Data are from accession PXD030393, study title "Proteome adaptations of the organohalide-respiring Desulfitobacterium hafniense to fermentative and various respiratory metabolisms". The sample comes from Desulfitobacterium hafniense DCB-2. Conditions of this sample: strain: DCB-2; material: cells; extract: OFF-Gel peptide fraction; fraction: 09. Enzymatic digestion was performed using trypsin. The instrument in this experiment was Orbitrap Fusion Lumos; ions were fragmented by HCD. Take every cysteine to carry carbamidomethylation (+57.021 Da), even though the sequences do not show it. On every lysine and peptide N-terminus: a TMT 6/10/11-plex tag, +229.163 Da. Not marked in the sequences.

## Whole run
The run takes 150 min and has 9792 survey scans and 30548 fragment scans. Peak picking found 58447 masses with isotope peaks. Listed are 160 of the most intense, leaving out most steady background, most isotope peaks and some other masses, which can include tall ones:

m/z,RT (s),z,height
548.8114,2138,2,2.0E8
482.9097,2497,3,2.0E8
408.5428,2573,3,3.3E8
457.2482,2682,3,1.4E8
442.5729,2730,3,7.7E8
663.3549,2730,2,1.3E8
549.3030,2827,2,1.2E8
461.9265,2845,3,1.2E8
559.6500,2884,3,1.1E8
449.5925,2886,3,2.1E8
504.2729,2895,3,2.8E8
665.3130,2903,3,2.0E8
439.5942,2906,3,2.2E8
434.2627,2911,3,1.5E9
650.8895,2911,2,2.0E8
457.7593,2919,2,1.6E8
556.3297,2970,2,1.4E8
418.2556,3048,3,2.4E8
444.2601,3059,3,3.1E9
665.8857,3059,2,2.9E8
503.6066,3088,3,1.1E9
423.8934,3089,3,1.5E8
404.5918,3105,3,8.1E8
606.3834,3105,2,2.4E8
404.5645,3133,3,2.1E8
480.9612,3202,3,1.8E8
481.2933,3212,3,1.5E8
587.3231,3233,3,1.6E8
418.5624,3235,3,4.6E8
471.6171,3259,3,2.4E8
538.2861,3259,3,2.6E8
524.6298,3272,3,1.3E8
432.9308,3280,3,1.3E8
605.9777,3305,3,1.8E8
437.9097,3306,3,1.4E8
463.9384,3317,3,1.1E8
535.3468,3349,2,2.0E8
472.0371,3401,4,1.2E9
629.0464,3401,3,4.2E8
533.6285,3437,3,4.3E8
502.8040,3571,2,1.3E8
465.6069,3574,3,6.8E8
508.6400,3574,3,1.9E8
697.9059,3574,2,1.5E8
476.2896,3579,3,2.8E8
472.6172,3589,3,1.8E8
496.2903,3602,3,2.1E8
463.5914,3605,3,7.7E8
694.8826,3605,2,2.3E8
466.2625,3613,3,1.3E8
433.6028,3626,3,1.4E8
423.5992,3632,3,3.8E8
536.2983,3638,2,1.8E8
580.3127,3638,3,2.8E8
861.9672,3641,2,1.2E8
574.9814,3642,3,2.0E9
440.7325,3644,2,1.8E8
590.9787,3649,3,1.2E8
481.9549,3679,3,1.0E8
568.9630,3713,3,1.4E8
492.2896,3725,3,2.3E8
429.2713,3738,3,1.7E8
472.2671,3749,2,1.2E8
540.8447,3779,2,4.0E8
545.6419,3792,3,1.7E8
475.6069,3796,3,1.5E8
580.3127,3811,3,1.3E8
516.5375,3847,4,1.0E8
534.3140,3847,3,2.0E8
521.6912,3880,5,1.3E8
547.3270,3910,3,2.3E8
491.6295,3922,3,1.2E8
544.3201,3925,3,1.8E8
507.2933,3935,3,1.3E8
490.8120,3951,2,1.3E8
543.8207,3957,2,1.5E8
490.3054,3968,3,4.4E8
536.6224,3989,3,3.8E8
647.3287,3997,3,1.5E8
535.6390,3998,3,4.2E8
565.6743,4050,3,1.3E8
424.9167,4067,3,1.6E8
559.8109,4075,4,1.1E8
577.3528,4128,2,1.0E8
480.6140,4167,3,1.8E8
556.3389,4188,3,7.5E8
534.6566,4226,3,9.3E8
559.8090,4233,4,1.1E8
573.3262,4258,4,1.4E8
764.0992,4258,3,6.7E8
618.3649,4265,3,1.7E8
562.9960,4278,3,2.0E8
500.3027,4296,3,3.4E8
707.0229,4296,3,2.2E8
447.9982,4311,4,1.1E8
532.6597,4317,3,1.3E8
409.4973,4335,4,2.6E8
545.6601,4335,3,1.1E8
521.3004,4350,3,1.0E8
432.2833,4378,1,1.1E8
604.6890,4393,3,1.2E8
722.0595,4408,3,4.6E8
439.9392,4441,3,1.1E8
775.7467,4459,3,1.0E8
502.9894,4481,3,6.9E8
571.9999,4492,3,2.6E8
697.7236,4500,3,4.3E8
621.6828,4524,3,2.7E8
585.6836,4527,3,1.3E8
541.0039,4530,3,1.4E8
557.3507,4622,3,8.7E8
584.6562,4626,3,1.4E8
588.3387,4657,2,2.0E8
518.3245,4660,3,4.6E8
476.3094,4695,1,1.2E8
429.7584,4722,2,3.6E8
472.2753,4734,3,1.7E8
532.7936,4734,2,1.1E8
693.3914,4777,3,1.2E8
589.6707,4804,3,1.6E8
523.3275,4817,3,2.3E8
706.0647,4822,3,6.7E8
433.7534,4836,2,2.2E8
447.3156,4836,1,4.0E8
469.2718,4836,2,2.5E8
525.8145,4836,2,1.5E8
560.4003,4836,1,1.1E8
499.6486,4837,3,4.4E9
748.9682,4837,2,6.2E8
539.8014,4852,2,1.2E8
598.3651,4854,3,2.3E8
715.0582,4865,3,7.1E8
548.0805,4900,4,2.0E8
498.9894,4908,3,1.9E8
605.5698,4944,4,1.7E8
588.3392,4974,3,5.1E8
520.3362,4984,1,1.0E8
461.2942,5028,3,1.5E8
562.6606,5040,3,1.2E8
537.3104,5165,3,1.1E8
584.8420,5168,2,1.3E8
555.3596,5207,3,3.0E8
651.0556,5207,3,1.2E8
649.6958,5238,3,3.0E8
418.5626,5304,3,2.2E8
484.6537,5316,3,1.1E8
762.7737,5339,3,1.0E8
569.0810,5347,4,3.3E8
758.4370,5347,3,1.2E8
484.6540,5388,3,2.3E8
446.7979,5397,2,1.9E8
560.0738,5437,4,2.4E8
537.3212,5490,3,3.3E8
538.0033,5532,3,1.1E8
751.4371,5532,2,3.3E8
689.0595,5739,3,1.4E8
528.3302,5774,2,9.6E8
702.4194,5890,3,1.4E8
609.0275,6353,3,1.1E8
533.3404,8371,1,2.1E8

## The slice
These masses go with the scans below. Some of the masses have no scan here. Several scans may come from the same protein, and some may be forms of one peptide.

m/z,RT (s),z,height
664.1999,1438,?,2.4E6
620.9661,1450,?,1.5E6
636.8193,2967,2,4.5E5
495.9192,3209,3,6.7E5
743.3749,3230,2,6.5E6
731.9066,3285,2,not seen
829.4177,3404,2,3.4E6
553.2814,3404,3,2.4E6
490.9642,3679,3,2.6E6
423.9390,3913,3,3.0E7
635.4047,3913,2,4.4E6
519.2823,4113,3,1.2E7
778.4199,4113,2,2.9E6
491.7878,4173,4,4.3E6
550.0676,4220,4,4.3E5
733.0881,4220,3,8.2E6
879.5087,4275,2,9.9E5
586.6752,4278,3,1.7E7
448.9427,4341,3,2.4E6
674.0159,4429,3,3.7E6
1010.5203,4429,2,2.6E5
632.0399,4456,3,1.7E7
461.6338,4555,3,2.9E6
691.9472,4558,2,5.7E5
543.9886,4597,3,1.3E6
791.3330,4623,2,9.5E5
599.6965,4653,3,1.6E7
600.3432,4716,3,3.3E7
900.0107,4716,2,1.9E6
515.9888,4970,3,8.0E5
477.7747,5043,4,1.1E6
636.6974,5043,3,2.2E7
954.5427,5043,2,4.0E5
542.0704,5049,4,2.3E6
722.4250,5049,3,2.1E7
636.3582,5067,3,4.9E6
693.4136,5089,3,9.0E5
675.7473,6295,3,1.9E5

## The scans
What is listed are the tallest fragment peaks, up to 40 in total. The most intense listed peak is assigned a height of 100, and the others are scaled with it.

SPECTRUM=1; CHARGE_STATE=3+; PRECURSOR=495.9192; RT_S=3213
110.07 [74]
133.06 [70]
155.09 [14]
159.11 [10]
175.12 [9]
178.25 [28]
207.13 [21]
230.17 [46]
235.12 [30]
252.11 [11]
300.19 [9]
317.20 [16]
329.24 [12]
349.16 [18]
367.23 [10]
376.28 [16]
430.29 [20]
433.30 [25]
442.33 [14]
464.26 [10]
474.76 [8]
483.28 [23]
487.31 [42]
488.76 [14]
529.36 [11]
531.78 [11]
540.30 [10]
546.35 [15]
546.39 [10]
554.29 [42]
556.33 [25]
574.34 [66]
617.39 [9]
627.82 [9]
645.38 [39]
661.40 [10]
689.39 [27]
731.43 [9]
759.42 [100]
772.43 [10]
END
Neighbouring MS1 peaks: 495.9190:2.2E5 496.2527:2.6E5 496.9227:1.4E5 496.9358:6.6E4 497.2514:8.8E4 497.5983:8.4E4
Top hit: SLGSANPHNM(ox)VN
P(correct): 0.98
Alternative assignments: n/a
Assignments:
mz,ion
759.42,b6
110.07,immonium H
133.06,y1
574.34,b4
230.17,tag ion
487.31,b3
554.29,b9^2
645.38,b5
235.12,PH internal
556.33,b4-18
207.13,PH-28 internal
430.29,b2
349.16,NPH internal
317.20,b1
546.35,a4
488.76,b8-17^2
252.11,HN internal
731.43,a6
627.82,b10^2
617.39,a5

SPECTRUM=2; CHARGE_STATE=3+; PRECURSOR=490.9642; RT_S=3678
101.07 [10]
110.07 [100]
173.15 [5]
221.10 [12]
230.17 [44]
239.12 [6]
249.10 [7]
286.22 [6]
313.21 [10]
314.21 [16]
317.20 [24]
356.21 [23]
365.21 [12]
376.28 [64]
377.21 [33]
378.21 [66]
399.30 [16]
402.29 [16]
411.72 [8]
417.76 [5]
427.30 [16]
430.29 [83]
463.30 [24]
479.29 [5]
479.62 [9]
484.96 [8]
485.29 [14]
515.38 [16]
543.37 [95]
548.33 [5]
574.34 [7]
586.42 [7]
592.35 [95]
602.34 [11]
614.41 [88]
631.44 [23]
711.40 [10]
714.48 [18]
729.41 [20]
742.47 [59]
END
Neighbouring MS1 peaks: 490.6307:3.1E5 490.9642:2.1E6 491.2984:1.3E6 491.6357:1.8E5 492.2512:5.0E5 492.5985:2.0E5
Top hit: SLIAQHTDK
P(correct): 0.99
Alternative assignments: n/a
Assignments:
mz,ion
110.07,immonium H
543.37,b3
592.35,y3
614.41,b4
430.29,b2
376.28,y1
742.47,b5
230.17,tag ion
317.20,b1
356.21,y4-18^2
729.41,y4
714.48,a5
402.29,a2
515.38,a3
485.29,prec-17^3
221.10,HT-18 internal
365.21,y4^2
711.40,y4-18
101.07,immonium Q
484.96,prec-18^3
574.34,y3-18
586.42,a4
239.12,HT internal

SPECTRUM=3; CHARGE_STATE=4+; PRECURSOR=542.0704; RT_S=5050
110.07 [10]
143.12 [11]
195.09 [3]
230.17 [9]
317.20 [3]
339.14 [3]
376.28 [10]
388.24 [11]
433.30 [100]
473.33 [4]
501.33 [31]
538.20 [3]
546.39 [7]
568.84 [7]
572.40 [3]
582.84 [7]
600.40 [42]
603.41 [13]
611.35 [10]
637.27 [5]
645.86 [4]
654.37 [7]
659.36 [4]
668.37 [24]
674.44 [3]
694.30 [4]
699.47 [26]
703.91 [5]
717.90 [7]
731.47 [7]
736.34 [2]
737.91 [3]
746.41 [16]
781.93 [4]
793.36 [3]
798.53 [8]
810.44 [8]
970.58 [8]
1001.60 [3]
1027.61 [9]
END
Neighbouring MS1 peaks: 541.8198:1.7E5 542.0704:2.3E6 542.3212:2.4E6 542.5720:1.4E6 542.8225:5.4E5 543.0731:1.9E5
Top hit: SALVVVGDGHGNVGAGLGK
P(correct): 0.99
Alternative assignments: n/a
Assignments:
mz,ion
433.30,y2
600.40,b4
501.33,b3
699.47,b5
668.37,b12^2
746.41,b14^2
603.41,y4
388.24,b2
376.28,y1
611.35,b11^2
110.07,immonium H
1027.61,b9
230.17,tag ion
970.58,b8
798.53,b6
810.44,b16^2
717.90,b13^2
731.47,y6
546.39,y3
582.84,b10^2
781.93,b15^2
659.36,b12-18^2
473.33,a3
674.44,y5
737.91,b14-17^2
195.09,GH internal
572.40,a4
1001.60,y9
317.20,b1

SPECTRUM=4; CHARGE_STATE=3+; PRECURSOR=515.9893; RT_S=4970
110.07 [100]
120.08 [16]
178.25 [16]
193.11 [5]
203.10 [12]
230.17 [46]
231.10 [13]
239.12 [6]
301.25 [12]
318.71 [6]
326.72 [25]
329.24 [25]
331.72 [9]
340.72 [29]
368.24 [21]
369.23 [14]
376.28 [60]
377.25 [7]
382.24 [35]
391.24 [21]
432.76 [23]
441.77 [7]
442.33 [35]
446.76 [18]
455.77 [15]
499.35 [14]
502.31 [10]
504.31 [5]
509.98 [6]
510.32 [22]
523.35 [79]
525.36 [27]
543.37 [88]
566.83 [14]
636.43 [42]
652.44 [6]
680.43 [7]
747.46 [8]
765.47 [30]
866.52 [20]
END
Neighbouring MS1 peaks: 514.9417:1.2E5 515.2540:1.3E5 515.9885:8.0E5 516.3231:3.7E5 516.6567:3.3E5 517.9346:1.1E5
Top hit: VITHTELFK
P(correct): 0.99
Alternative assignments: n/a
Assignments:
mz,ion
110.07,immonium H
543.37,b3
523.35,y2
376.28,y1
230.17,tag ion
636.43,y3
382.24,b5-18^2
442.33,b2
765.47,y4
340.72,b4^2
525.36,b3-18
329.24,b1
391.24,b5^2
866.52,y5
446.76,b6-18^2
120.08,immonium F
455.77,b6^2
231.10,TE internal
203.10,TE-28 internal
301.25,a1
331.72,b4-18^2
747.46,y4-18
680.43,b4
652.44,a4
239.12,TH internal
509.98,prec-18^3

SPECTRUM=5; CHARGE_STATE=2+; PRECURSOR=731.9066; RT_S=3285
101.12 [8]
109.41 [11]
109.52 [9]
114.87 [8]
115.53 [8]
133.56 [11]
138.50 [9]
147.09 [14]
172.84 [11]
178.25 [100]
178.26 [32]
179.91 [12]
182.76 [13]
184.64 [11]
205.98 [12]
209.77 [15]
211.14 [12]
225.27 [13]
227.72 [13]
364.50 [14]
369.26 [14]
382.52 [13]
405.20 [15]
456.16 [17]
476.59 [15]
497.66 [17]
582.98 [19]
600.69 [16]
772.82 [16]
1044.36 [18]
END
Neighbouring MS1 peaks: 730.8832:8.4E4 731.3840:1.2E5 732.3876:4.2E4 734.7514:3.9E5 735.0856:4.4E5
Top hit: not identified

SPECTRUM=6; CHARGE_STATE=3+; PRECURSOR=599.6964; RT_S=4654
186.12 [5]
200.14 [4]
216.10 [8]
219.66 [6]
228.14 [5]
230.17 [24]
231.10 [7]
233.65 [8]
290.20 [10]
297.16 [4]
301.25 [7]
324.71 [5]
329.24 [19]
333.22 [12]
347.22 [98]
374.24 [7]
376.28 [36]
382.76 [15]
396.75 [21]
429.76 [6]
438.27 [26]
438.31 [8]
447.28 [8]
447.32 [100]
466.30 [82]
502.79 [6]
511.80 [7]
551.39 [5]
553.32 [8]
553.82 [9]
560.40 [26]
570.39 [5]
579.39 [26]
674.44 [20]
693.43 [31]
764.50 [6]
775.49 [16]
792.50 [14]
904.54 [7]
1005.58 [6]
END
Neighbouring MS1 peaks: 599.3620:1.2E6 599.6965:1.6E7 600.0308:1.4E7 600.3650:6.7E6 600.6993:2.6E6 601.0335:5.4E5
Top hit: VHINVTETNIAK
P(correct): 0.99
Alternative assignments: n/a
Assignments:
mz,ion
447.32,y2
347.22,b4^2
466.30,b2
376.28,y1
693.43,b4
579.39,b3
438.27,b6-18^2
560.40,y3
230.17,tag ion
396.75,b5^2
674.44,y4
329.24,b1
775.49,y5
792.50,b5
290.20,b3^2
553.82,b8-18^2 13C
233.65,b2^2
447.28,b6^2
553.32,b8-18^2
438.31,a2
216.10,TN internal
511.80,b7^2
904.54,y6
301.25,a1
231.10,TE internal
1005.58,y7
764.50,a5
502.79,b7-18^2
228.14,IN internal
551.39,a3
200.14,IN-28 internal

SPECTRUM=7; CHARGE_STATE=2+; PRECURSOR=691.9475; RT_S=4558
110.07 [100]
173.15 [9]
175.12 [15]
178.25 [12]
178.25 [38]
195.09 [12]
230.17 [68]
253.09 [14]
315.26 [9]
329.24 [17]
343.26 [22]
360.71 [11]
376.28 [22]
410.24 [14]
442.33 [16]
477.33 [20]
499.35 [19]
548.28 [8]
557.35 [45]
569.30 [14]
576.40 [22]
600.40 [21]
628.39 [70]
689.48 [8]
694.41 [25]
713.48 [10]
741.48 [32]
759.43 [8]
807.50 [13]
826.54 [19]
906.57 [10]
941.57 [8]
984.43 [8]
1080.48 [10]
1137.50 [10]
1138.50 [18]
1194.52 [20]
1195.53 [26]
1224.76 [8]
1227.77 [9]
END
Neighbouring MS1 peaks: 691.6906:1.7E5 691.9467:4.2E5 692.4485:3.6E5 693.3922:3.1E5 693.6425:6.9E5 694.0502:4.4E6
Top hit: IVDHIVTK
P(correct): 0.99
Alternative assignments: n/a
Assignments:
mz,ion
110.07,immonium H
230.17,tag ion
557.35,b3
694.41,b4
376.28,y1
343.26,b1
576.40,y3
477.33,y2
826.54,y5
442.33,b2
253.09,DH internal
807.50,b5
906.57,b6
315.26,a1
689.48,y4
941.57,y6

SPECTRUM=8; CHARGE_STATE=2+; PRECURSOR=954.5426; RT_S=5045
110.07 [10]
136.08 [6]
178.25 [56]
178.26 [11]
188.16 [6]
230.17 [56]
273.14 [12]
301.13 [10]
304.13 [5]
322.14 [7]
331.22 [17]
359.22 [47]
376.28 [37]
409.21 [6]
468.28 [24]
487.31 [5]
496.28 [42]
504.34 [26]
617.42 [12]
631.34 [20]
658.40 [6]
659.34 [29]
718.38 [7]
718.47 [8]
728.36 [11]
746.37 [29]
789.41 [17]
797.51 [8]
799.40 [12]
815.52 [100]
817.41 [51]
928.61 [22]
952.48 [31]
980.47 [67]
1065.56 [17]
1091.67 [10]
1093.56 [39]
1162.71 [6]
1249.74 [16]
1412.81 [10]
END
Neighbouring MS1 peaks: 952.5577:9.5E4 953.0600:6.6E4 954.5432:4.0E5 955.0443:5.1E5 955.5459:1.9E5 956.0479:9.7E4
Top hit: EHYSAYLPTLQK
P(correct): 0.99
Alternative assignments: n/a
Assignments:
mz,ion
815.52,y5
980.47,b6
230.17,tag ion
817.41,b5
359.22,b1
496.28,b2
1093.56,b7
376.28,y1
952.48,a6
746.37,b4
659.34,b3
504.34,y2
468.28,a2
928.61,y6
631.34,a3
331.22,a1
1065.56,a7
789.41,a5
1249.74,y9
617.42,y3
799.40,b5-18
273.14,HY-28 internal
728.36,b4-18
301.13,HY internal
1412.81,y10
1091.67,y7
110.07,immonium H
718.47,y4
797.51,y5-18
322.14,YSA internal
718.38,a4
136.08,immonium Y
1162.71,y8
304.13,YSA-18 internal
487.31,y2-17

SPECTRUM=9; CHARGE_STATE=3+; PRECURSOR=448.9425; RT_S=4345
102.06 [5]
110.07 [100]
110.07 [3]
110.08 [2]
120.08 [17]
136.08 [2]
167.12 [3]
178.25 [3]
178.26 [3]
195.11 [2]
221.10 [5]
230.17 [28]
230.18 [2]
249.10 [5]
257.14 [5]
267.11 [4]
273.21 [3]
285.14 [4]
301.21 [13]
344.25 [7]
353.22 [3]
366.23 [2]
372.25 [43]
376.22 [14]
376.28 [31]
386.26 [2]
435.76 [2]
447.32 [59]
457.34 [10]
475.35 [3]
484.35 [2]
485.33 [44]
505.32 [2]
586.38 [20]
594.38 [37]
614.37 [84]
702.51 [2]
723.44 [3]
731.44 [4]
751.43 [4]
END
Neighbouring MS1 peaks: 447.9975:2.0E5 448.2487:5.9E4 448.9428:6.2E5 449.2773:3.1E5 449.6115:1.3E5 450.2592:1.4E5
Top hit: AALEHFAK
P(correct): 0.99
Alternative assignments: n/a
Assignments:
mz,ion
110.07,immonium H
614.37,b4
447.32,y2
485.33,b3
372.25,b2
594.38,y3
376.28,y1
230.17,tag ion
586.38,a4
120.08,immonium F
376.22,b5^2
301.21,b1
457.34,a3
344.25,a2
257.14,HF-28 internal
249.10,EH-18 internal
102.06,immonium E
267.11,EH internal
285.14,HF internal
751.43,b5
731.44,y4
273.21,a1
723.44,a5
366.23,y4^2

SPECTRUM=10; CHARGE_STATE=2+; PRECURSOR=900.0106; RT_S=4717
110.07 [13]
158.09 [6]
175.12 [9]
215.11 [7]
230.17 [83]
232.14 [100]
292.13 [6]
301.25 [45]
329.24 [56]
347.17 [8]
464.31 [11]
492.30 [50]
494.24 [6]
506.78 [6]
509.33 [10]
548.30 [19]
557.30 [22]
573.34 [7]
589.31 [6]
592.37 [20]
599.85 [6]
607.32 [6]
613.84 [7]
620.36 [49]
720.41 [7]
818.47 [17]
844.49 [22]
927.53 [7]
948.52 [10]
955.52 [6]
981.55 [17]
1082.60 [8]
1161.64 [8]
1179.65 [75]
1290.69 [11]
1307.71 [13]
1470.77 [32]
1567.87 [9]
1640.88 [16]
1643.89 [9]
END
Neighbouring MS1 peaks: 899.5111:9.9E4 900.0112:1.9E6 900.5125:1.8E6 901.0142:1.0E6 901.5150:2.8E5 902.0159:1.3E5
Top hit: VYQPTHGTILLDGR
P(correct): 0.99
Alternative assignments: n/a
Assignments:
mz,ion
232.14,y2
230.17,tag ion
1179.65,y11
329.24,b1
492.30,b2
620.36,b3
301.25,a1
1470.77,y13
844.49,y8
557.30,b8^2
592.37,a3
548.30,b8-18^2
981.55,y9
818.47,b5
110.07,immonium H
1307.71,y12
464.31,a2
1290.69,y12-17
1567.87,b12
175.12,y1
347.17,y3
1082.60,y10
1161.64,y11-18
613.84,b9^2
573.34,y5
927.53,a6
215.11,y2-17
506.78,b7^2
158.09,y1-17
494.24,PTHGT internal
955.52,b6
607.32,PTHGTI internal
292.13,YQ internal

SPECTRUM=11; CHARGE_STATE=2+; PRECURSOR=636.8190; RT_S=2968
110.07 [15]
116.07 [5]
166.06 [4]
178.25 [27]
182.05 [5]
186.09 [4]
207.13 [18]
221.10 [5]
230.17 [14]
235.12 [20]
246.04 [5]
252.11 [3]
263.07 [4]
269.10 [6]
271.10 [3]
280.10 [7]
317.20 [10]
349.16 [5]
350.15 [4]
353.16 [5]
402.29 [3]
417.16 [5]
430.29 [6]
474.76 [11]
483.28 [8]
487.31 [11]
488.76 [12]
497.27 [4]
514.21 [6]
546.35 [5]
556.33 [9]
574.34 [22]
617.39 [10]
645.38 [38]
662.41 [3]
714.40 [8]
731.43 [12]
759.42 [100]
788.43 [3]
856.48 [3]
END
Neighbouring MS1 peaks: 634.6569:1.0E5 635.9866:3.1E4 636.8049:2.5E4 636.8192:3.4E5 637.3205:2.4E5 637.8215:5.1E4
Compared with scan 1, the neutral mass is about 213.11 Da lighter. Recurring here: scan 1's b1, b2, b3, b4, b5 and b6.
Top hit: SLGSANPHNM(ox)
P(correct): 0.99
Alternative assignments: n/a
Assignments:
mz,ion
759.42,b6
645.38,b5
574.34,b4
235.12,PH internal
207.13,PH-28 internal
110.07,immonium H
230.17,tag ion
731.43,a6
488.76,b8-17^2
487.31,b3
617.39,a5
317.20,b1
556.33,b4-18
280.10,y2
514.21,y4
430.29,b2
353.16,y3-64
417.16,y3
546.35,a4
349.16,NPH internal
186.09,AN internal
263.07,y2-17
497.27,b8^2
350.15,y6^2
856.48,b7
252.11,HN internal
402.29,a2

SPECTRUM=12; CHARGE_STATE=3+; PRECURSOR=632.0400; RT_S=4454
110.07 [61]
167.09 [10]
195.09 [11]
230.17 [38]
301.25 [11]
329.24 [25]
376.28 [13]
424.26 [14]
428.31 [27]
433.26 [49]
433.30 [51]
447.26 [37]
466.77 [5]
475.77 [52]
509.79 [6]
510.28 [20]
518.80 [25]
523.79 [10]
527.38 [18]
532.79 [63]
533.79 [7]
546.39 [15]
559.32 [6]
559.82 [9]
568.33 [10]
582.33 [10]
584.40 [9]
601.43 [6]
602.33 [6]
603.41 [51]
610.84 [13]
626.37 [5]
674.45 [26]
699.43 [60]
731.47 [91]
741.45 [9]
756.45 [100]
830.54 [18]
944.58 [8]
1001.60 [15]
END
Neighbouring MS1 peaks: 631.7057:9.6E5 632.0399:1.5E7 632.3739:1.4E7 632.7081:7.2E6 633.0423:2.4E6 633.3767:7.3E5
Against scan 3, this peptide measures about 271.15 Da lighter. Recurring here: scan 3's y1, y2, y3, y4, y5, y6 and y9. Moved by the same mass: that scan's b4 to 329.24 (b1 here), b5 to 428.31 (b2 here), b6 to 527.38 (b3 here), b8 to 699.43 (b5 here), b9 to 756.45 (b6 here).
Top hit: VVVGDGHGNVGAGLGK
P(correct): 0.99
Alternative assignments: n/a
Assignments:
mz,ion
756.45,b6
731.47,y6
532.79,b9^2
110.07,immonium H
699.43,b5
475.77,b8^2
433.30,y2
603.41,y4
230.17,tag ion
447.26,b7^2
428.31,b2
674.45,y5
329.24,b1
830.54,y7
527.38,b3
546.39,y3
1001.60,y9
376.28,y1
610.84,b11^2
301.25,a1
195.09,GH internal
523.79,b9-18^2
167.09,GH-28 internal
582.33,b10^2
584.40,b4
944.58,y8
602.33,b11-17^2
466.77,b8-18^2
626.37,prec-17^3

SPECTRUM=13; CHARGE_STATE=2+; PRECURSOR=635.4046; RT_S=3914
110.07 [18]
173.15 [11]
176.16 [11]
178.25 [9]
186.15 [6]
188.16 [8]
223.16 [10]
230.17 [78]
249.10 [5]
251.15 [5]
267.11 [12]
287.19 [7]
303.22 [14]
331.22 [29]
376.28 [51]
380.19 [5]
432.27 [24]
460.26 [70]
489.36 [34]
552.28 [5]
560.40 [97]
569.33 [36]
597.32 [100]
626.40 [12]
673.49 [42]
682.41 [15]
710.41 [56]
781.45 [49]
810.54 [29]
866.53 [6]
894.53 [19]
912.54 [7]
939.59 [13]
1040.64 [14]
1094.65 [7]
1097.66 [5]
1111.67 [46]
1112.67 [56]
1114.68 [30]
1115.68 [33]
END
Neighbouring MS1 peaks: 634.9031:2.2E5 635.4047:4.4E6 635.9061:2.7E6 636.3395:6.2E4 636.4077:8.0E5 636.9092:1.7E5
Top hit: TEHIALK
P(correct): 0.99
Alternative assignments: n/a
Assignments:
mz,ion
597.32,b3
560.40,y3
230.17,tag ion
460.26,b2
710.41,b4
376.28,y1
781.45,b5
673.49,y4
569.33,a3
489.36,y2
810.54,y5
331.22,b1
432.27,a2
894.53,b6
110.07,immonium H
682.41,a4
303.22,a1
939.59,y6
626.40,prec-18^2
267.11,EH internal
223.16,HI-28 internal
866.53,a6
251.15,HI internal
249.10,EH-18 internal
380.19,EHI internal

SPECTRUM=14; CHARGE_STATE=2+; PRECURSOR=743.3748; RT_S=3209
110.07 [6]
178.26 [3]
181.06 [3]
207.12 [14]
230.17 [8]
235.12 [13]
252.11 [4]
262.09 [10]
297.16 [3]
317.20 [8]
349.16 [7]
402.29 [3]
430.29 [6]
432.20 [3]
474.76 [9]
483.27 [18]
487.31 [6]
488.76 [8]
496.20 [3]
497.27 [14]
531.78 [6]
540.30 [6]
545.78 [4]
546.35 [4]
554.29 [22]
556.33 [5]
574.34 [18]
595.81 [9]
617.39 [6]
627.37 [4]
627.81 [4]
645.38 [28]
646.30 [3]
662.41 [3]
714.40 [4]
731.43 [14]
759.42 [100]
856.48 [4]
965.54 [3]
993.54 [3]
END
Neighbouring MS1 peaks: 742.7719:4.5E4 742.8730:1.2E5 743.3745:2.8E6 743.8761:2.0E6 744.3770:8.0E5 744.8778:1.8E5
Same neutral mass as scan 1, at another charge and at about the same time. The peaks in common include scan 1's b1, b2, b3, b4, b5, b6, b9^2 and b10^2.
Top hit: SLGSANPHNM(ox)VN
P(correct): 0.99
Alternative assignments: n/a
Assignments:
mz,ion
759.42,b6
645.38,b5
554.29,b9^2
574.34,b4
207.12,PH-28 internal
497.27,b8^2
731.43,a6
235.12,PH internal
262.09,NM(ox) internal
317.20,b1
230.17,tag ion
488.76,b8-17^2
349.16,NPH internal
487.31,b3
617.39,a5
430.29,b2
110.07,immonium H
556.33,b4-18
627.81,b10^2
856.48,b7
546.35,a4
252.11,HN internal
545.78,b9-17^2
627.37,b5-18
993.54,b8
965.54,a8
402.29,a2
496.20,PHNM(ox) internal

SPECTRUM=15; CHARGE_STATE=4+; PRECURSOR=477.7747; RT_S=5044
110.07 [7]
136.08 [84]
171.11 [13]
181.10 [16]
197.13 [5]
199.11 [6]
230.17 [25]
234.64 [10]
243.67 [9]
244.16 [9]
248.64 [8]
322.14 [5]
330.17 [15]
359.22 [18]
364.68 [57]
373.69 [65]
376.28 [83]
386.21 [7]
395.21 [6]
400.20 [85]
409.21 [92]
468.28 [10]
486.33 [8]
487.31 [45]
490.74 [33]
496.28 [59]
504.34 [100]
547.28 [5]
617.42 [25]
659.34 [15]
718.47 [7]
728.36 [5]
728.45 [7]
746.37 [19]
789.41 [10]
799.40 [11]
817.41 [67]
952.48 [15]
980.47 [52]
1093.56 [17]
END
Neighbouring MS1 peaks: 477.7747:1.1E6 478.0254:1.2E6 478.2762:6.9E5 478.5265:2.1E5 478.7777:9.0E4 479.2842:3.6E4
Same neutral mass as scan 8, at another charge and at about the same time. The peaks in common include scan 8's b4, b5, b6, b7, y1, y2, y3 and y4.
Top hit: EHYSAYLPTLQK
P(correct): 0.99
Alternative assignments: n/a
Assignments:
mz,ion
504.34,y2
409.21,b5^2
400.20,b5-18^2
136.08,immonium Y
376.28,y1
817.41,b5
373.69,b4^2
496.28,b2
364.68,b4-18^2
980.47,b6
487.31,y2-17
490.74,b6^2
230.17,tag ion
617.42,y3
746.37,b4
359.22,b1
1093.56,b7
181.10,PT-18 internal
659.34,b3
330.17,b3^2
952.48,a6
171.11,PT-28 internal
799.40,b5-18
789.41,a5
468.28,a2
244.16,y2-17^2
486.33,y2-18
248.64,b2^2
718.47,y4
110.07,immonium H
199.11,PT internal
547.28,b7^2
322.14,YSA internal
728.36,b4-18

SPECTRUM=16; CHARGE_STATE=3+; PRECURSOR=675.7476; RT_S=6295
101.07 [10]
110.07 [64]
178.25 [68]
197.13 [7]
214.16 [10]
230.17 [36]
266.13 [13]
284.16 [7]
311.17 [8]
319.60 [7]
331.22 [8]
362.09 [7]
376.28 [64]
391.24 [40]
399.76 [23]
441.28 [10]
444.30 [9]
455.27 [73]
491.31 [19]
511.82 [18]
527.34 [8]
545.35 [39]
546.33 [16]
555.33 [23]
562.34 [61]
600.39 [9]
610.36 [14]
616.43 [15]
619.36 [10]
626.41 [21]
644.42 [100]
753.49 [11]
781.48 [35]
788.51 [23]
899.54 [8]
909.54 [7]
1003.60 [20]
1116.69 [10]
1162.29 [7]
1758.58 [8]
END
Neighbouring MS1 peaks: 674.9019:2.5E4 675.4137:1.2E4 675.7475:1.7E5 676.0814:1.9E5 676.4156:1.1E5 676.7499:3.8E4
Top hit: TLTVHQLSQLLADK
P(correct): 0.99
Alternative assignments: n/a
Assignments:
mz,ion
644.42,b4
455.27,b6^2
110.07,immonium H
376.28,y1
562.34,y3
391.24,b5^2
545.35,b3
230.17,tag ion
781.48,b5
788.51,y5
555.33,b8^2
626.41,b4-18
1003.60,y7
491.31,y2
511.82,b7^2
546.33,b8-18^2
616.43,a4
610.36,b9-18^2
266.13,HQ internal
753.49,a5
619.36,b9^2
1116.69,y8
101.07,immonium Q
444.30,b2
527.34,b3-18
331.22,b1
899.54,y6-17
909.54,b6

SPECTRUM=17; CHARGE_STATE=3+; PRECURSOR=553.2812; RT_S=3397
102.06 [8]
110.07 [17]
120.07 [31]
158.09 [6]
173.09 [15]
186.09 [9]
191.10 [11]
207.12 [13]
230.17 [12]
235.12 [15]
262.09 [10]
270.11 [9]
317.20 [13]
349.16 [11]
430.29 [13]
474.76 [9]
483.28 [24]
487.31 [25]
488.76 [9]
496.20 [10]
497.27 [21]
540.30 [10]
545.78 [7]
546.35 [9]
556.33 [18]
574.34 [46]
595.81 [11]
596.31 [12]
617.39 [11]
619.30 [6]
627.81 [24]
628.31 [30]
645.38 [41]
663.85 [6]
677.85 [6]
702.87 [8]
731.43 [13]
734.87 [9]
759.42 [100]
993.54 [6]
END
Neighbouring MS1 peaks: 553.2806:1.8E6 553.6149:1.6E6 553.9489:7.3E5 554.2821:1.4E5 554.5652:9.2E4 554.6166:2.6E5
Compared with scan 1, this peptide measures about 172.09 Da heavier. Shared peaks include that scan's b1, b2, b3, b4, b5, b6 and b10^2.
Top hit: SLGSANPHNM(ox)VNAT
P(correct): 0.99
Alternative assignments: n/a
Assignments:
mz,ion
759.42,b6
574.34,b4
645.38,b5
120.07,y1
628.31,b10^2 13C
487.31,b3
627.81,b10^2
497.27,b8^2
556.33,b4-18
110.07,immonium H
173.09,y2-18
235.12,PH internal
430.29,b2
731.43,a6
317.20,b1
207.12,PH-28 internal
230.17,tag ion
349.16,NPH internal
191.10,y2
617.39,a5
262.09,NM(ox) internal
496.20,PHNM(ox) internal
186.09,AN internal
546.35,a4
488.76,b8-17^2
102.06,y1-18
545.78,b9-17^2
158.09,AN-28 internal
619.30,b10-17^2
993.54,b8

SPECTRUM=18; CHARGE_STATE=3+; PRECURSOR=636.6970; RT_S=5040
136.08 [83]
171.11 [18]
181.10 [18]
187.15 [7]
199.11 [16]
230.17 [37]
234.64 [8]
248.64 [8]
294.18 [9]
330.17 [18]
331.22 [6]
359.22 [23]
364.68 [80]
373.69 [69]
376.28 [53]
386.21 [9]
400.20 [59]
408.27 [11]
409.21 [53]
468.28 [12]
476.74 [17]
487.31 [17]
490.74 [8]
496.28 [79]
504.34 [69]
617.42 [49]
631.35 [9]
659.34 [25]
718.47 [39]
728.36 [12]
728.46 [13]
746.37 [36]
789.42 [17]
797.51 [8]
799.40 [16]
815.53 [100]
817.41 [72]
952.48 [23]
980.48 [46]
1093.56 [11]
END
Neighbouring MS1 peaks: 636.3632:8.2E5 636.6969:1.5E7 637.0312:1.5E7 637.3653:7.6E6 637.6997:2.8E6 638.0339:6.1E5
The same neutral mass as scan 15, at another charge and at about the same time. Shared peaks include that scan's b5^2, b6, b6^2, b7, y1, y2, y3 and y4.
Top hit: EHYSAYLPTLQK
P(correct): 0.99
Alternative assignments: n/a
Assignments:
mz,ion
815.53,y5
136.08,immonium Y
364.68,b4-18^2
496.28,b2
817.41,b5
373.69,b4^2
504.34,y2
400.20,b5-18^2
409.21,b5^2
376.28,y1
617.42,y3
980.48,b6
718.47,y4
230.17,tag ion
746.37,b4
659.34,b3
359.22,b1
952.48,a6
171.11,PT-28 internal
181.10,PT-18 internal
330.17,b3^2
789.42,a5
487.31,y2-17
199.11,PT internal
799.40,b5-18
728.36,b4-18
468.28,a2
408.27,y5^2
1093.56,b7
631.35,a3
248.64,b2^2
797.51,y5-18
490.74,b6^2
331.22,a1

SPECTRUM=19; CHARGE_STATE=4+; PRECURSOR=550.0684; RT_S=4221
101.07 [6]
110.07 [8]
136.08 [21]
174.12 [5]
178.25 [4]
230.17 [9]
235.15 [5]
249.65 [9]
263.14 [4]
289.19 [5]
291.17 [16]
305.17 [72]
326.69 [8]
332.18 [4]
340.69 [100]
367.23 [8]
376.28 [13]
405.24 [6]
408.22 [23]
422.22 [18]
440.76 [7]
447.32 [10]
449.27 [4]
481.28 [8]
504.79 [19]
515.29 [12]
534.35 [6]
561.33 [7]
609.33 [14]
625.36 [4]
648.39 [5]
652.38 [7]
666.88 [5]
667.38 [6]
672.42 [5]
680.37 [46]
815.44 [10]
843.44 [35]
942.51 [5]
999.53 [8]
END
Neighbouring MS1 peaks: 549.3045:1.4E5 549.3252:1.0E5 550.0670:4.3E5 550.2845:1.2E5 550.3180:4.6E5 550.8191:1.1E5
Top hit: VEITHAQLQTAQNSAK
P(correct): 0.99
Alternative assignments: n/a
Assignments:
mz,ion
504.79,b7^2
376.28,y1
447.32,y2
230.17,tag ion
110.07,immonium H
440.76,b6^2
561.33,b8^2
101.07,immonium Q
405.24,b5^2
534.35,y3
667.38,b10-18^2 13C
672.42,b4
648.39,y4
666.88,b10-18^2
625.36,b9^2

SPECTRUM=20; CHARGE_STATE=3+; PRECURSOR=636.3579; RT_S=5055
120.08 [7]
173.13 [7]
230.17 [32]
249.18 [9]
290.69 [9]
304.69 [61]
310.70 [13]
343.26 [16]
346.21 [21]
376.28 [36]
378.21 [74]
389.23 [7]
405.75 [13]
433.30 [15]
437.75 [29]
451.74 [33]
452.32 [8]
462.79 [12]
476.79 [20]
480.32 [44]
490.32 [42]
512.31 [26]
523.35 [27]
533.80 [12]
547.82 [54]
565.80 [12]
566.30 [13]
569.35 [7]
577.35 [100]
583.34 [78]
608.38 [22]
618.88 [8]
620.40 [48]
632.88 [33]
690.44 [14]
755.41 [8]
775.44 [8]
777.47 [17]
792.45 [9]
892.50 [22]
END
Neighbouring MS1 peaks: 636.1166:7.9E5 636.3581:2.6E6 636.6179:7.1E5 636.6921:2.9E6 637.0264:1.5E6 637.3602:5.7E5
Top hit: IHQM(ox)FLDSISGGK
P(correct): 0.99
Alternative assignments: n/a
Assignments:
mz,ion
577.35,y4
378.21,b4^2
304.69,b3^2
480.32,b2
490.32,y3
376.28,y1
451.74,b5^2
230.17,tag ion
437.75,y7-18^2
892.50,y7
608.38,b3
777.47,y6
343.26,b1
433.30,y2
690.44,y5
566.30,b7^2 13C
565.80,b7^2
452.32,a2
755.41,b4
120.08,immonium F

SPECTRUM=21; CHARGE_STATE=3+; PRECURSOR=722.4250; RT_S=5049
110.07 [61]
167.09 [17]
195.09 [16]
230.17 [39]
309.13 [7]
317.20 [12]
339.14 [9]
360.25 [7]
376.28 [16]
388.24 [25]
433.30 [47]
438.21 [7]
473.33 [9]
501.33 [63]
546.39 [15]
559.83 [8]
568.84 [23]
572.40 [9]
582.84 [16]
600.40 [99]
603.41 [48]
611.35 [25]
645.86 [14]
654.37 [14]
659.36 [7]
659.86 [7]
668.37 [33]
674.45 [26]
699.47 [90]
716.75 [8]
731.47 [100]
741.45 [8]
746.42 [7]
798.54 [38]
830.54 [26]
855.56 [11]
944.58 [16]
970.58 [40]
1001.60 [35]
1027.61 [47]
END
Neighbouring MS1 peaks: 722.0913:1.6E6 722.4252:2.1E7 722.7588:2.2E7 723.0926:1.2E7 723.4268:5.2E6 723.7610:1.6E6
Same neutral mass as scan 3, in a different charge state and at about the same time. Shared peaks include scan 3's b14^2, y1, y2, y3, y4, y5, y6 and y9.
Top hit: SALVVVGDGHGNVGAGLGK
P(correct): 0.99
Alternative assignments: n/a
Assignments:
mz,ion
731.47,y6
600.40,b4
699.47,b5
501.33,b3
110.07,immonium H
603.41,y4
433.30,y2
1027.61,b9
970.58,b8
230.17,tag ion
798.54,b6
1001.60,y9
668.37,b12^2
674.45,y5
830.54,y7
611.35,b11^2
388.24,b2
167.09,GH-28 internal
376.28,y1
195.09,GH internal
582.84,b10^2
944.58,y8
546.39,y3
317.20,b1
855.56,b7
572.40,a4
473.33,a3
716.75,prec-17^3
659.86,b12-18^2 13C
746.42,b14^2
659.36,b12-18^2
360.25,a2
309.13,HGN internal

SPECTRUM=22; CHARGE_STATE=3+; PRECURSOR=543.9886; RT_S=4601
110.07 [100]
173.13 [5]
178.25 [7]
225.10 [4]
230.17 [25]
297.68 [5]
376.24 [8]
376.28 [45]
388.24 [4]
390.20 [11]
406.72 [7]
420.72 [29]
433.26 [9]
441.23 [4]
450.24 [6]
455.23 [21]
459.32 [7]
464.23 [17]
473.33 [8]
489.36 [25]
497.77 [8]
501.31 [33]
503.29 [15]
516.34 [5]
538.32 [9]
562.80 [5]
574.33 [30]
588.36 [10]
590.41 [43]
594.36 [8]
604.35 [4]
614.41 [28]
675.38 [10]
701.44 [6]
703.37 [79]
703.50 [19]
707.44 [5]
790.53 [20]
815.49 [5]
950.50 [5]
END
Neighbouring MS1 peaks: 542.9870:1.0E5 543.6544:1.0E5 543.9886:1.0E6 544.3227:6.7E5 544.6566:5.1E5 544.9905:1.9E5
Top hit: CLAEHSLTLK
P(correct): 0.99
Alternative assignments: n/a
Assignments:
mz,ion
110.07,immonium H
703.37,b4
376.28,y1
590.41,y3
574.33,b3
420.72,b5^2
489.36,y2
230.17,tag ion
455.23,b6-18^2
790.53,y5
703.50,y4
464.23,b6^2
503.29,b2
390.20,b1
675.38,a4
225.10,HS internal

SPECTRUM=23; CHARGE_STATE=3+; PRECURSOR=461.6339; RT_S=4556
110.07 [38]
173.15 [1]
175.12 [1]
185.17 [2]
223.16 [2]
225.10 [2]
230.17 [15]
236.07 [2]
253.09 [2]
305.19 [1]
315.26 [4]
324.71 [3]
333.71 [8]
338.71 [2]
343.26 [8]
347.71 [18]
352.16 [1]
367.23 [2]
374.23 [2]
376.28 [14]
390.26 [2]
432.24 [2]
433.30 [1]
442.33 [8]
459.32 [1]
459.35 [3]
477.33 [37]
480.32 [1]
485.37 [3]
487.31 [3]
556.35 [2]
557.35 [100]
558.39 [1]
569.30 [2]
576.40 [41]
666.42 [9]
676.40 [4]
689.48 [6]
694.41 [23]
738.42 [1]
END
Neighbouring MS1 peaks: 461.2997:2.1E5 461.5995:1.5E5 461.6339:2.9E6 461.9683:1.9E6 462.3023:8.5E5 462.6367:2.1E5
Same neutral mass as scan 7, in a different charge state and at about the same time. The peaks in common include that scan's b1, b2, b3, b4, y1, y2, y3 and y4.
Top hit: IVDHIVTK
P(correct): 0.99
Alternative assignments: n/a
Assignments:
mz,ion
557.35,b3
576.40,y3
110.07,immonium H
477.33,y2
694.41,b4
347.71,b4^2
230.17,tag ion
376.28,y1
666.42,a4
343.26,b1
442.33,b2
689.48,y4
676.40,b4-18
315.26,a1
338.71,b4-18^2
253.09,DH internal
225.10,DH-28 internal
352.16,VDH internal
558.39,y3-18
459.32,y2-18

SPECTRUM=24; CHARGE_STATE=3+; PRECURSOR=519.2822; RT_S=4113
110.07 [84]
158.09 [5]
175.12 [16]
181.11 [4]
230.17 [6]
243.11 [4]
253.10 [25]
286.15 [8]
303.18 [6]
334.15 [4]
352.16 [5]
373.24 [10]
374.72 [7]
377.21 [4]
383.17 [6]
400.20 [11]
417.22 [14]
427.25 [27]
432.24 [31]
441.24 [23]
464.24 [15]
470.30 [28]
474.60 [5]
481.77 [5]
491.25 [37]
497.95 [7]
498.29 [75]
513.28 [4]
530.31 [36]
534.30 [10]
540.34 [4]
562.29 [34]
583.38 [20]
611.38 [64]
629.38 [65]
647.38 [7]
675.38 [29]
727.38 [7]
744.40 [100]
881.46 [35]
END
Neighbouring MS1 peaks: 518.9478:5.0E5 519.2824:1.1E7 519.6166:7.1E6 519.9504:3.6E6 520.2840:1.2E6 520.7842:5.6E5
Top hit: M(ox)NALHDVLNQR
P(correct): 0.99
Alternative assignments: n/a
Assignments:
mz,ion
744.40,y6
110.07,immonium H
498.29,b3-64
629.38,y5
611.38,b4-64
491.25,b2
530.31,y4
881.46,y7
562.29,b3
432.24,y7-18^2
675.38,b4
427.25,b2-64
253.10,HD internal
441.24,y7^2
175.12,y1
464.24,b6^2
417.22,y3
400.20,y3-17
534.30,a3
286.15,y2-17
727.38,y6-17
647.38,a4
497.95,prec-64^3
230.17,tag ion
303.18,y2
352.16,HDV internal
158.09,y1-17
377.21,b1
513.28,prec-18^3
243.11,NQ internal

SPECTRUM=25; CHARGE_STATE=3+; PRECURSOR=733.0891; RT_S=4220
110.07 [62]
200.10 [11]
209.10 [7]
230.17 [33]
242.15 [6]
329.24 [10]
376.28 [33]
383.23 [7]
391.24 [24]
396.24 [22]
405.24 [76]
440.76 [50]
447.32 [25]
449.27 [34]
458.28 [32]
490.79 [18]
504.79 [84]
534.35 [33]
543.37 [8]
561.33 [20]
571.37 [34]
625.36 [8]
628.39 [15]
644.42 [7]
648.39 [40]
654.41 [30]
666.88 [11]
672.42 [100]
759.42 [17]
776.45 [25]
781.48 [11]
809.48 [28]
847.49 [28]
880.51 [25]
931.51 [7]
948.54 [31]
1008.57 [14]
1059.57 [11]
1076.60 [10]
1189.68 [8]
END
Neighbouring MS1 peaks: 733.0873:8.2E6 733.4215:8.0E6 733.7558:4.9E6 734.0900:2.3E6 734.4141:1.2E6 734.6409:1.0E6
Same neutral mass as scan 19, at another charge and at about the same time. Recurring here: scan 19's b6^2, b7^2, b8^2, b9^2, y1, y2, y3 and y4.
Top hit: VEITHAQLQTAQNSAK
P(correct): 0.99
Alternative assignments: n/a
Assignments:
mz,ion
672.42,b4
504.79,b7^2
405.24,b5^2
110.07,immonium H
440.76,b6^2
648.39,y4
571.37,b3
376.28,y1
534.35,y3
230.17,tag ion
458.28,b2
948.54,y7
654.41,b4-18
809.48,b5
847.49,y6
447.32,y2
776.45,y5
880.51,b6
396.24,b5-18^2
561.33,b8^2
759.42,y5-17
1008.57,b7
200.10,AQ internal
1059.57,y8-17
666.88,b10-18^2
781.48,a5
329.24,b1
1076.60,y8
625.36,b9^2
543.37,a3
1189.68,y9
931.51,y7-17
209.10,HA internal
644.42,a4
242.15,QL internal

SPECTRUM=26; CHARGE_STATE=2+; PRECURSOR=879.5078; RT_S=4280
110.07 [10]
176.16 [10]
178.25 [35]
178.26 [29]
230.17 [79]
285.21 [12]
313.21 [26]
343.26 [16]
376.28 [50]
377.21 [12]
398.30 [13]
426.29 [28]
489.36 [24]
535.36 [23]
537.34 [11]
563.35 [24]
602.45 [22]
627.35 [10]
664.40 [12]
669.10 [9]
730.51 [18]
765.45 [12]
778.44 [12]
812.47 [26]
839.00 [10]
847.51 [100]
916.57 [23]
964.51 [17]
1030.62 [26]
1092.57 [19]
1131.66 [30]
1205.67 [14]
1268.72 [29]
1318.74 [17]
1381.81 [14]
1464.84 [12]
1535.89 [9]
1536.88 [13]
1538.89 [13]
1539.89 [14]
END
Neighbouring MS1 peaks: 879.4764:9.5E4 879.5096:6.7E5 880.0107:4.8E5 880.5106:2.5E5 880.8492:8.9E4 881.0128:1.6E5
Top hit: M(ox)LHTNGEQLLK
P(correct): 0.99
Alternative assignments: n/a
Assignments:
mz,ion
847.51,prec-64^2
230.17,tag ion
376.28,y1
1131.66,y8
1268.72,y9
426.29,b2-64
1030.62,y7
489.36,y2
563.35,b3-64
916.57,y6
602.45,y3
1092.57,b8-64
730.51,y4
964.51,b7-64
1318.74,b10-64
1381.81,y10
664.40,b4-64
778.44,b5-64
377.21,b1
110.07,immonium H
627.35,b3

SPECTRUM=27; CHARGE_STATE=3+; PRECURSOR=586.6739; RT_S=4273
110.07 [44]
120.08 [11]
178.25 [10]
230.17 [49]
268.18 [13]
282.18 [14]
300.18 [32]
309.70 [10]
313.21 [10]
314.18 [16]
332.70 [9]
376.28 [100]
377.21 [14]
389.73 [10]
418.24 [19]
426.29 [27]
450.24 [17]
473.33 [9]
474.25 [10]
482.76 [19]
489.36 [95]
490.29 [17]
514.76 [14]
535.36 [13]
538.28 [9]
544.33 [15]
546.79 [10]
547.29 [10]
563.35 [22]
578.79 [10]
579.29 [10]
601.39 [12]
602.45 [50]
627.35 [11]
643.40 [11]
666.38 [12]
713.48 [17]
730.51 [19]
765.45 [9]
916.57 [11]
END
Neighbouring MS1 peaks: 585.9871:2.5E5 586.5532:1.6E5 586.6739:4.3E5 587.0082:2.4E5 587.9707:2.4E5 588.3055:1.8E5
The same neutral mass as scan 26, at another charge and at about the same time. Recurring here: scan 26's b1, b3, y1, y2, y3, y4 and y6.
Top hit: M(ox)LHTNGEQLLK
P(correct): 0.99
Alternative assignments: n/a
Assignments:
mz,ion
376.28,y1
489.36,y2
602.45,y3
230.17,tag ion
110.07,immonium H
426.29,b2-64
563.35,b3-64
730.51,y4
490.29,b2
713.48,y4-17
450.24,b6^2
314.18,b3^2
377.21,b1
514.76,b7^2
627.35,b3
916.57,y6
579.29,b8^2 13C
578.79,b8^2

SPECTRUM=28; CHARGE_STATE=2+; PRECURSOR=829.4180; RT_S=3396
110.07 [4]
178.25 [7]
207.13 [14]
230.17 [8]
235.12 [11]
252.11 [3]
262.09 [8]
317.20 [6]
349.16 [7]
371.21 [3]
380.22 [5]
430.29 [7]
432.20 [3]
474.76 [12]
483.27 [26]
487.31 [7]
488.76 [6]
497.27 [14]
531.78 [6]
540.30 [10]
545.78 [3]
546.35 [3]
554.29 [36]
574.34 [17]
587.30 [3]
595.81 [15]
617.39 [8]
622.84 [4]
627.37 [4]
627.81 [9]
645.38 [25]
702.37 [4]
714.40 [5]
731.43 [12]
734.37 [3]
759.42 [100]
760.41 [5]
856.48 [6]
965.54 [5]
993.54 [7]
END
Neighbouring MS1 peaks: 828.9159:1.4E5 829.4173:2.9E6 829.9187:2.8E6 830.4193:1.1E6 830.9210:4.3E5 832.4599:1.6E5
Same neutral mass as scan 17, in a different charge state and at about the same time. Shared peaks include scan 17's b2, b3, b4, b5, b6, b8, b8^2 and b10^2.
Top hit: SLGSANPHNM(ox)VNAT
P(correct): 0.99
Alternative assignments: n/a
Assignments:
mz,ion
759.42,b6
554.29,b9^2
645.38,b5
574.34,b4
497.27,b8^2
207.13,PH-28 internal
731.43,a6
235.12,PH internal
627.81,b10^2
230.17,tag ion
262.09,NM(ox) internal
617.39,a5
430.29,b2
993.54,b8
349.16,NPH internal
487.31,b3
317.20,b1
856.48,b7
488.76,b8-17^2
965.54,a8
627.37,b5-18
110.07,immonium H
545.78,b9-17^2
546.35,a4
252.11,HN internal
734.37,b12^2

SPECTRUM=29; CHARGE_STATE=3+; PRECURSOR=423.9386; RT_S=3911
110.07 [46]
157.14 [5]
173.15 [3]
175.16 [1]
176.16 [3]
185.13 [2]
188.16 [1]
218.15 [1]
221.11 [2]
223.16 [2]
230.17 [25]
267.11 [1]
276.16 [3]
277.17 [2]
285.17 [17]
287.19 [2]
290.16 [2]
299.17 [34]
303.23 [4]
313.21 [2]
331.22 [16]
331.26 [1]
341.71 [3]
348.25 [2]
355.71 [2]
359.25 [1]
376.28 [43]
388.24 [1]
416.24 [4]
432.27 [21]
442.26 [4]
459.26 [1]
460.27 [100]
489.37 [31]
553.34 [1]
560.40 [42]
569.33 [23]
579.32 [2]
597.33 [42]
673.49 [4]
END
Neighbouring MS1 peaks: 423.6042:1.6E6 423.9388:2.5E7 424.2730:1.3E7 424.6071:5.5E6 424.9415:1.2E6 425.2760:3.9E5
Same neutral mass as scan 13, at another charge and at about the same time. The peaks in common include scan 13's b1, b2, b3, y1, y2, y3 and y4.
Top hit: TEHIALK
P(correct): 0.99
Alternative assignments: n/a
Assignments:
mz,ion
460.27,b2
110.07,immonium H
376.28,y1
560.40,y3
597.33,b3
299.17,b3^2
489.37,y2
230.17,tag ion
569.33,a3
432.27,a2
331.22,b1
157.14,IA-28 internal
442.26,b2-18
673.49,y4
303.23,a1
355.71,b4^2
290.16,b3-18^2
185.13,IA internal
579.32,b3-18
267.11,EH internal
359.25,y1-17

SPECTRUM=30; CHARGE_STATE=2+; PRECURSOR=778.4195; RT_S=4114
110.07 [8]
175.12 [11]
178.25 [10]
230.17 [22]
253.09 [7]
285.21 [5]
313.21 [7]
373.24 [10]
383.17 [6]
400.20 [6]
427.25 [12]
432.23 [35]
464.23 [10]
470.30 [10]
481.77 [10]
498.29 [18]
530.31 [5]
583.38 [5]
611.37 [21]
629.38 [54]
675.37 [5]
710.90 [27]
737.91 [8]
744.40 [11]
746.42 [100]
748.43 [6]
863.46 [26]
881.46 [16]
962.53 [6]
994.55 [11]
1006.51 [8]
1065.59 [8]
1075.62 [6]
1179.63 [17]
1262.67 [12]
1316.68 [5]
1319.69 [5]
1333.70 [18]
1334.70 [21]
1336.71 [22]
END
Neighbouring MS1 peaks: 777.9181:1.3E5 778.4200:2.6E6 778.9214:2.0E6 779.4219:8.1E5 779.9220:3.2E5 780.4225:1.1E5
The same neutral mass as scan 24, in a different charge state and at about the same time. Recurring here: that scan's b4, b6^2, y1, y4, y5, y6 and y7.
Top hit: M(ox)NALHDVLNQR
P(correct): 0.99
Alternative assignments: n/a
Assignments:
mz,ion
746.42,prec-64^2
629.38,y5
432.23,y7-18^2
863.46,b6-64
230.17,tag ion
611.37,b4-64
498.29,b3-64
1179.63,y10
881.46,y7
427.25,b2-64
994.55,y8
744.40,y6
175.12,y1
464.23,b6^2
110.07,immonium H
1065.59,y9
400.20,y3-17
962.53,b7-64
1075.62,b8-64
748.43,b5-64
530.31,y4
675.37,b4

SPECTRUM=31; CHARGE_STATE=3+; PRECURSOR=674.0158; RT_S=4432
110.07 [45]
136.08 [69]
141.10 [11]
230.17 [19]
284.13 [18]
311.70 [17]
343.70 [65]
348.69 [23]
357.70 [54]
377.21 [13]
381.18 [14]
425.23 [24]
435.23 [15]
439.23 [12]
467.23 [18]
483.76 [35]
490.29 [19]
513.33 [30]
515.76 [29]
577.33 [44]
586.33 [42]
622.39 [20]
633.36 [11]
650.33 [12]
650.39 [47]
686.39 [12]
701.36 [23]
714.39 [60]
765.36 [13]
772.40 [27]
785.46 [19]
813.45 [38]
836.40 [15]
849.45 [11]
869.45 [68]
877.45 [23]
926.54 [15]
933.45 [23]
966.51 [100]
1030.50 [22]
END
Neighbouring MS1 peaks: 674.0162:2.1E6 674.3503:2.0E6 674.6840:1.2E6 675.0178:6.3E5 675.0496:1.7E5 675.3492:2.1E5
Top hit: M(ox)LSHYIPPADATVM(ox)GR
P(correct): 0.99
Alternative assignments: n/a
Assignments:
mz,ion
966.51,y10-64
136.08,immonium Y
869.45,y9-64
714.39,b4
357.70,b4^2
650.39,b4-64
110.07,immonium H
577.33,b3
586.33,y6-64
813.45,b5-64
483.76,y10-64^2
513.33,b3-64
515.76,y10^2
772.40,y8-64
877.45,b5
933.45,y9
701.36,y7-64
348.69,b4-18^2
1030.50,y10
490.29,b2
230.17,tag ion
284.13,PAD internal
467.23,y9^2
435.23,y9-64^2
926.54,b6-64
836.40,y8
381.18,PPAD internal
765.36,y7
377.21,b1
686.39,a4
650.33,y6
439.23,b5^2
849.45,a5

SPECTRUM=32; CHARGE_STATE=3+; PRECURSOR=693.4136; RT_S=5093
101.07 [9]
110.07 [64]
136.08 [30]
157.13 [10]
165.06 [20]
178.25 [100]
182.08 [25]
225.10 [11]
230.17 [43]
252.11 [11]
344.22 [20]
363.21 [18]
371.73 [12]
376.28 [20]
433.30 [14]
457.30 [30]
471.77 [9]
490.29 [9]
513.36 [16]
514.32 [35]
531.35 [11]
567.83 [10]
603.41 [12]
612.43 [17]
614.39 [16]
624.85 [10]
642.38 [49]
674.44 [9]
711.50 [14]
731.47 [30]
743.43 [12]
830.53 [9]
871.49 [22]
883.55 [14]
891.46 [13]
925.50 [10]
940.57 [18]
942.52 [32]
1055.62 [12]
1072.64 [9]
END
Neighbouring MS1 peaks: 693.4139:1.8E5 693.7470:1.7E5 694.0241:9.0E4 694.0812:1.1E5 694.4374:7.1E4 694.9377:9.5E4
Against scan 3, the neutral mass is about 87.03 Da lighter. The peaks in common include scan 3's y1, y2, y4, y5 and y6. Moved by the same mass: that scan's b4 to 513.36 (b3 here), b5 to 612.43 (b4 here), b6 to 711.50 (b5 here), b8 to 883.55 (b7 here), b9 to 940.57 (b8 here).
Top hit: ALVVVGDGHGNVGAGLGK
P(correct): 0.99
Alternative assignments: n/a
Assignments:
mz,ion
110.07,immonium H
230.17,tag ion
731.47,y6
376.28,y1
940.57,b8
612.43,b4
513.36,b3
711.50,b5
433.30,y2
883.55,b7
603.41,y4
252.11,GHG internal
624.85,b11^2
567.83,b10^2
830.53,y7
674.44,y5

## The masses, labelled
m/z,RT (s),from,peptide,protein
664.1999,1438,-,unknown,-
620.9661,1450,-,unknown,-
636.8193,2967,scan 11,SLGSANPHNM(ox),rpsE
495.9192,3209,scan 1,SLGSANPHNM(ox)VN,rpsE
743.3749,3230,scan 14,SLGSANPHNM(ox)VN,rpsE
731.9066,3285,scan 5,unknown,-
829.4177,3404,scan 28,SLGSANPHNM(ox)VNAT,rpsE
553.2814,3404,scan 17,SLGSANPHNM(ox)VNAT,rpsE
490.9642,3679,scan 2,SLIAQHTDK,Beta-lactamase domain protein (B8G0S0)
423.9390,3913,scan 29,TEHIALK,minC
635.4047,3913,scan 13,TEHIALK,minC
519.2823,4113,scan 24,M(ox)NALHDVLNQR,Beta-lactamase domain protein (B8G0S0)
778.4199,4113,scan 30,M(ox)NALHDVLNQR,Beta-lactamase domain protein (B8G0S0)
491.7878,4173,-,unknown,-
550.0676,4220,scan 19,VEITHAQLQTAQNSAK,Secretion protein HlyD family protein (B8FRD8)
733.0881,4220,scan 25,VEITHAQLQTAQNSAK,Secretion protein HlyD family protein (B8FRD8)
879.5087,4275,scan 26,M(ox)LHTNGEQLLK,Beta-lactamase domain protein (B8G0S0)
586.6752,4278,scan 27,M(ox)LHTNGEQLLK,Beta-lactamase domain protein (B8G0S0)
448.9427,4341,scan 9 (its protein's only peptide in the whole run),AALEHFAK,"Transcriptional regulator, TetR family (B8G2G1) (rests on one peptide)"
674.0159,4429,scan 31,M(ox)LSHYIPPADATVM(ox)GR,gatA
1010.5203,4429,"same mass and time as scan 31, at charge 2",M(ox)LSHYIPPADATVM(ox)GR,gatA
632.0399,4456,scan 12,VVVGDGHGNVGAGLGK,rpsE
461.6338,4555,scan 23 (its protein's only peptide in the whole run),IVDHIVTK,TIGR02677 family protein (B8FRF5) (rests on one peptide)
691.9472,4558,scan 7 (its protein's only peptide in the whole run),IVDHIVTK,TIGR02677 family protein (B8FRF5) (rests on one peptide)
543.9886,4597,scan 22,CLAEHSLTLK,minC
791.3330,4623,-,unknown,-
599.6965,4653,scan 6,VHINVTETNIAK,Secretion protein HlyD family protein (B8FRD8)
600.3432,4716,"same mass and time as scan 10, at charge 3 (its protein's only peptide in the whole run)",VYQPTHGTILLDGR,ABC transporter related (B8G0I1) (rests on one peptide)
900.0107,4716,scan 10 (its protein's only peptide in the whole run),VYQPTHGTILLDGR,ABC transporter related (B8G0I1) (rests on one peptide)
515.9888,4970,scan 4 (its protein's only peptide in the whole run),VITHTELFK,"Transcriptional regulator, LysR family (B8FYA9) (rests on one peptide)"
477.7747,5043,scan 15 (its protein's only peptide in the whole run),EHYSAYLPTLQK,"Transcriptional regulator, XRE family (B8FVP4) (rests on one peptide)"
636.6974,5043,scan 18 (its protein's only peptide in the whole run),EHYSAYLPTLQK,"Transcriptional regulator, XRE family (B8FVP4) (rests on one peptide)"
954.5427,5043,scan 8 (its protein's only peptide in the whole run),EHYSAYLPTLQK,"Transcriptional regulator, XRE family (B8FVP4) (rests on one peptide)"
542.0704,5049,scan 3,SALVVVGDGHGNVGAGLGK,rpsE
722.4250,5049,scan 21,SALVVVGDGHGNVGAGLGK,rpsE
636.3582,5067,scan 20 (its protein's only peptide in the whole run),IHQM(ox)FLDSISGGK,pdxT (rests on one peptide)
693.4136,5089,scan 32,ALVVVGDGHGNVGAGLGK,rpsE
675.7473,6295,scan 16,TLTVHQLSQLLADK,gatA

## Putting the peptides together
- Scans 1, 3, 11, 12, 14, 17, 21, 28 and 32: 6 peptides of Small ribosomal subunit protein uS5 (rpsE, B8G1Y3). These scans cover residues 34-52 and 127-140 of its 166 residues.
- Scans 2, 24, 26, 27 and 30: 3 peptides of Beta-lactamase domain protein (Dhaf_0271, B8G0S0). These scans cover residues 1-11, 67-75 and 116-126 of its 425 residues.
- Scans 6, 19 and 25: 2 peptides of Secretion protein HlyD family protein (Dhaf_2016, B8FRD8). These scans cover residues 366-381 and 446-457 of its 517 residues.
- Scans 13, 22 and 29: 2 peptides of Probable septum site-determining protein MinC (minC, B8FUT2). These scans cover residues 4-10 and 69-78 of its 228 residues.
- Scans 16 and 31: 2 peptides of Glutamyl-tRNA(Gln) amidotransferase subunit A (gatA, B8FXM3). These scans cover residues 5-18 and 95-110 of its 491 residues.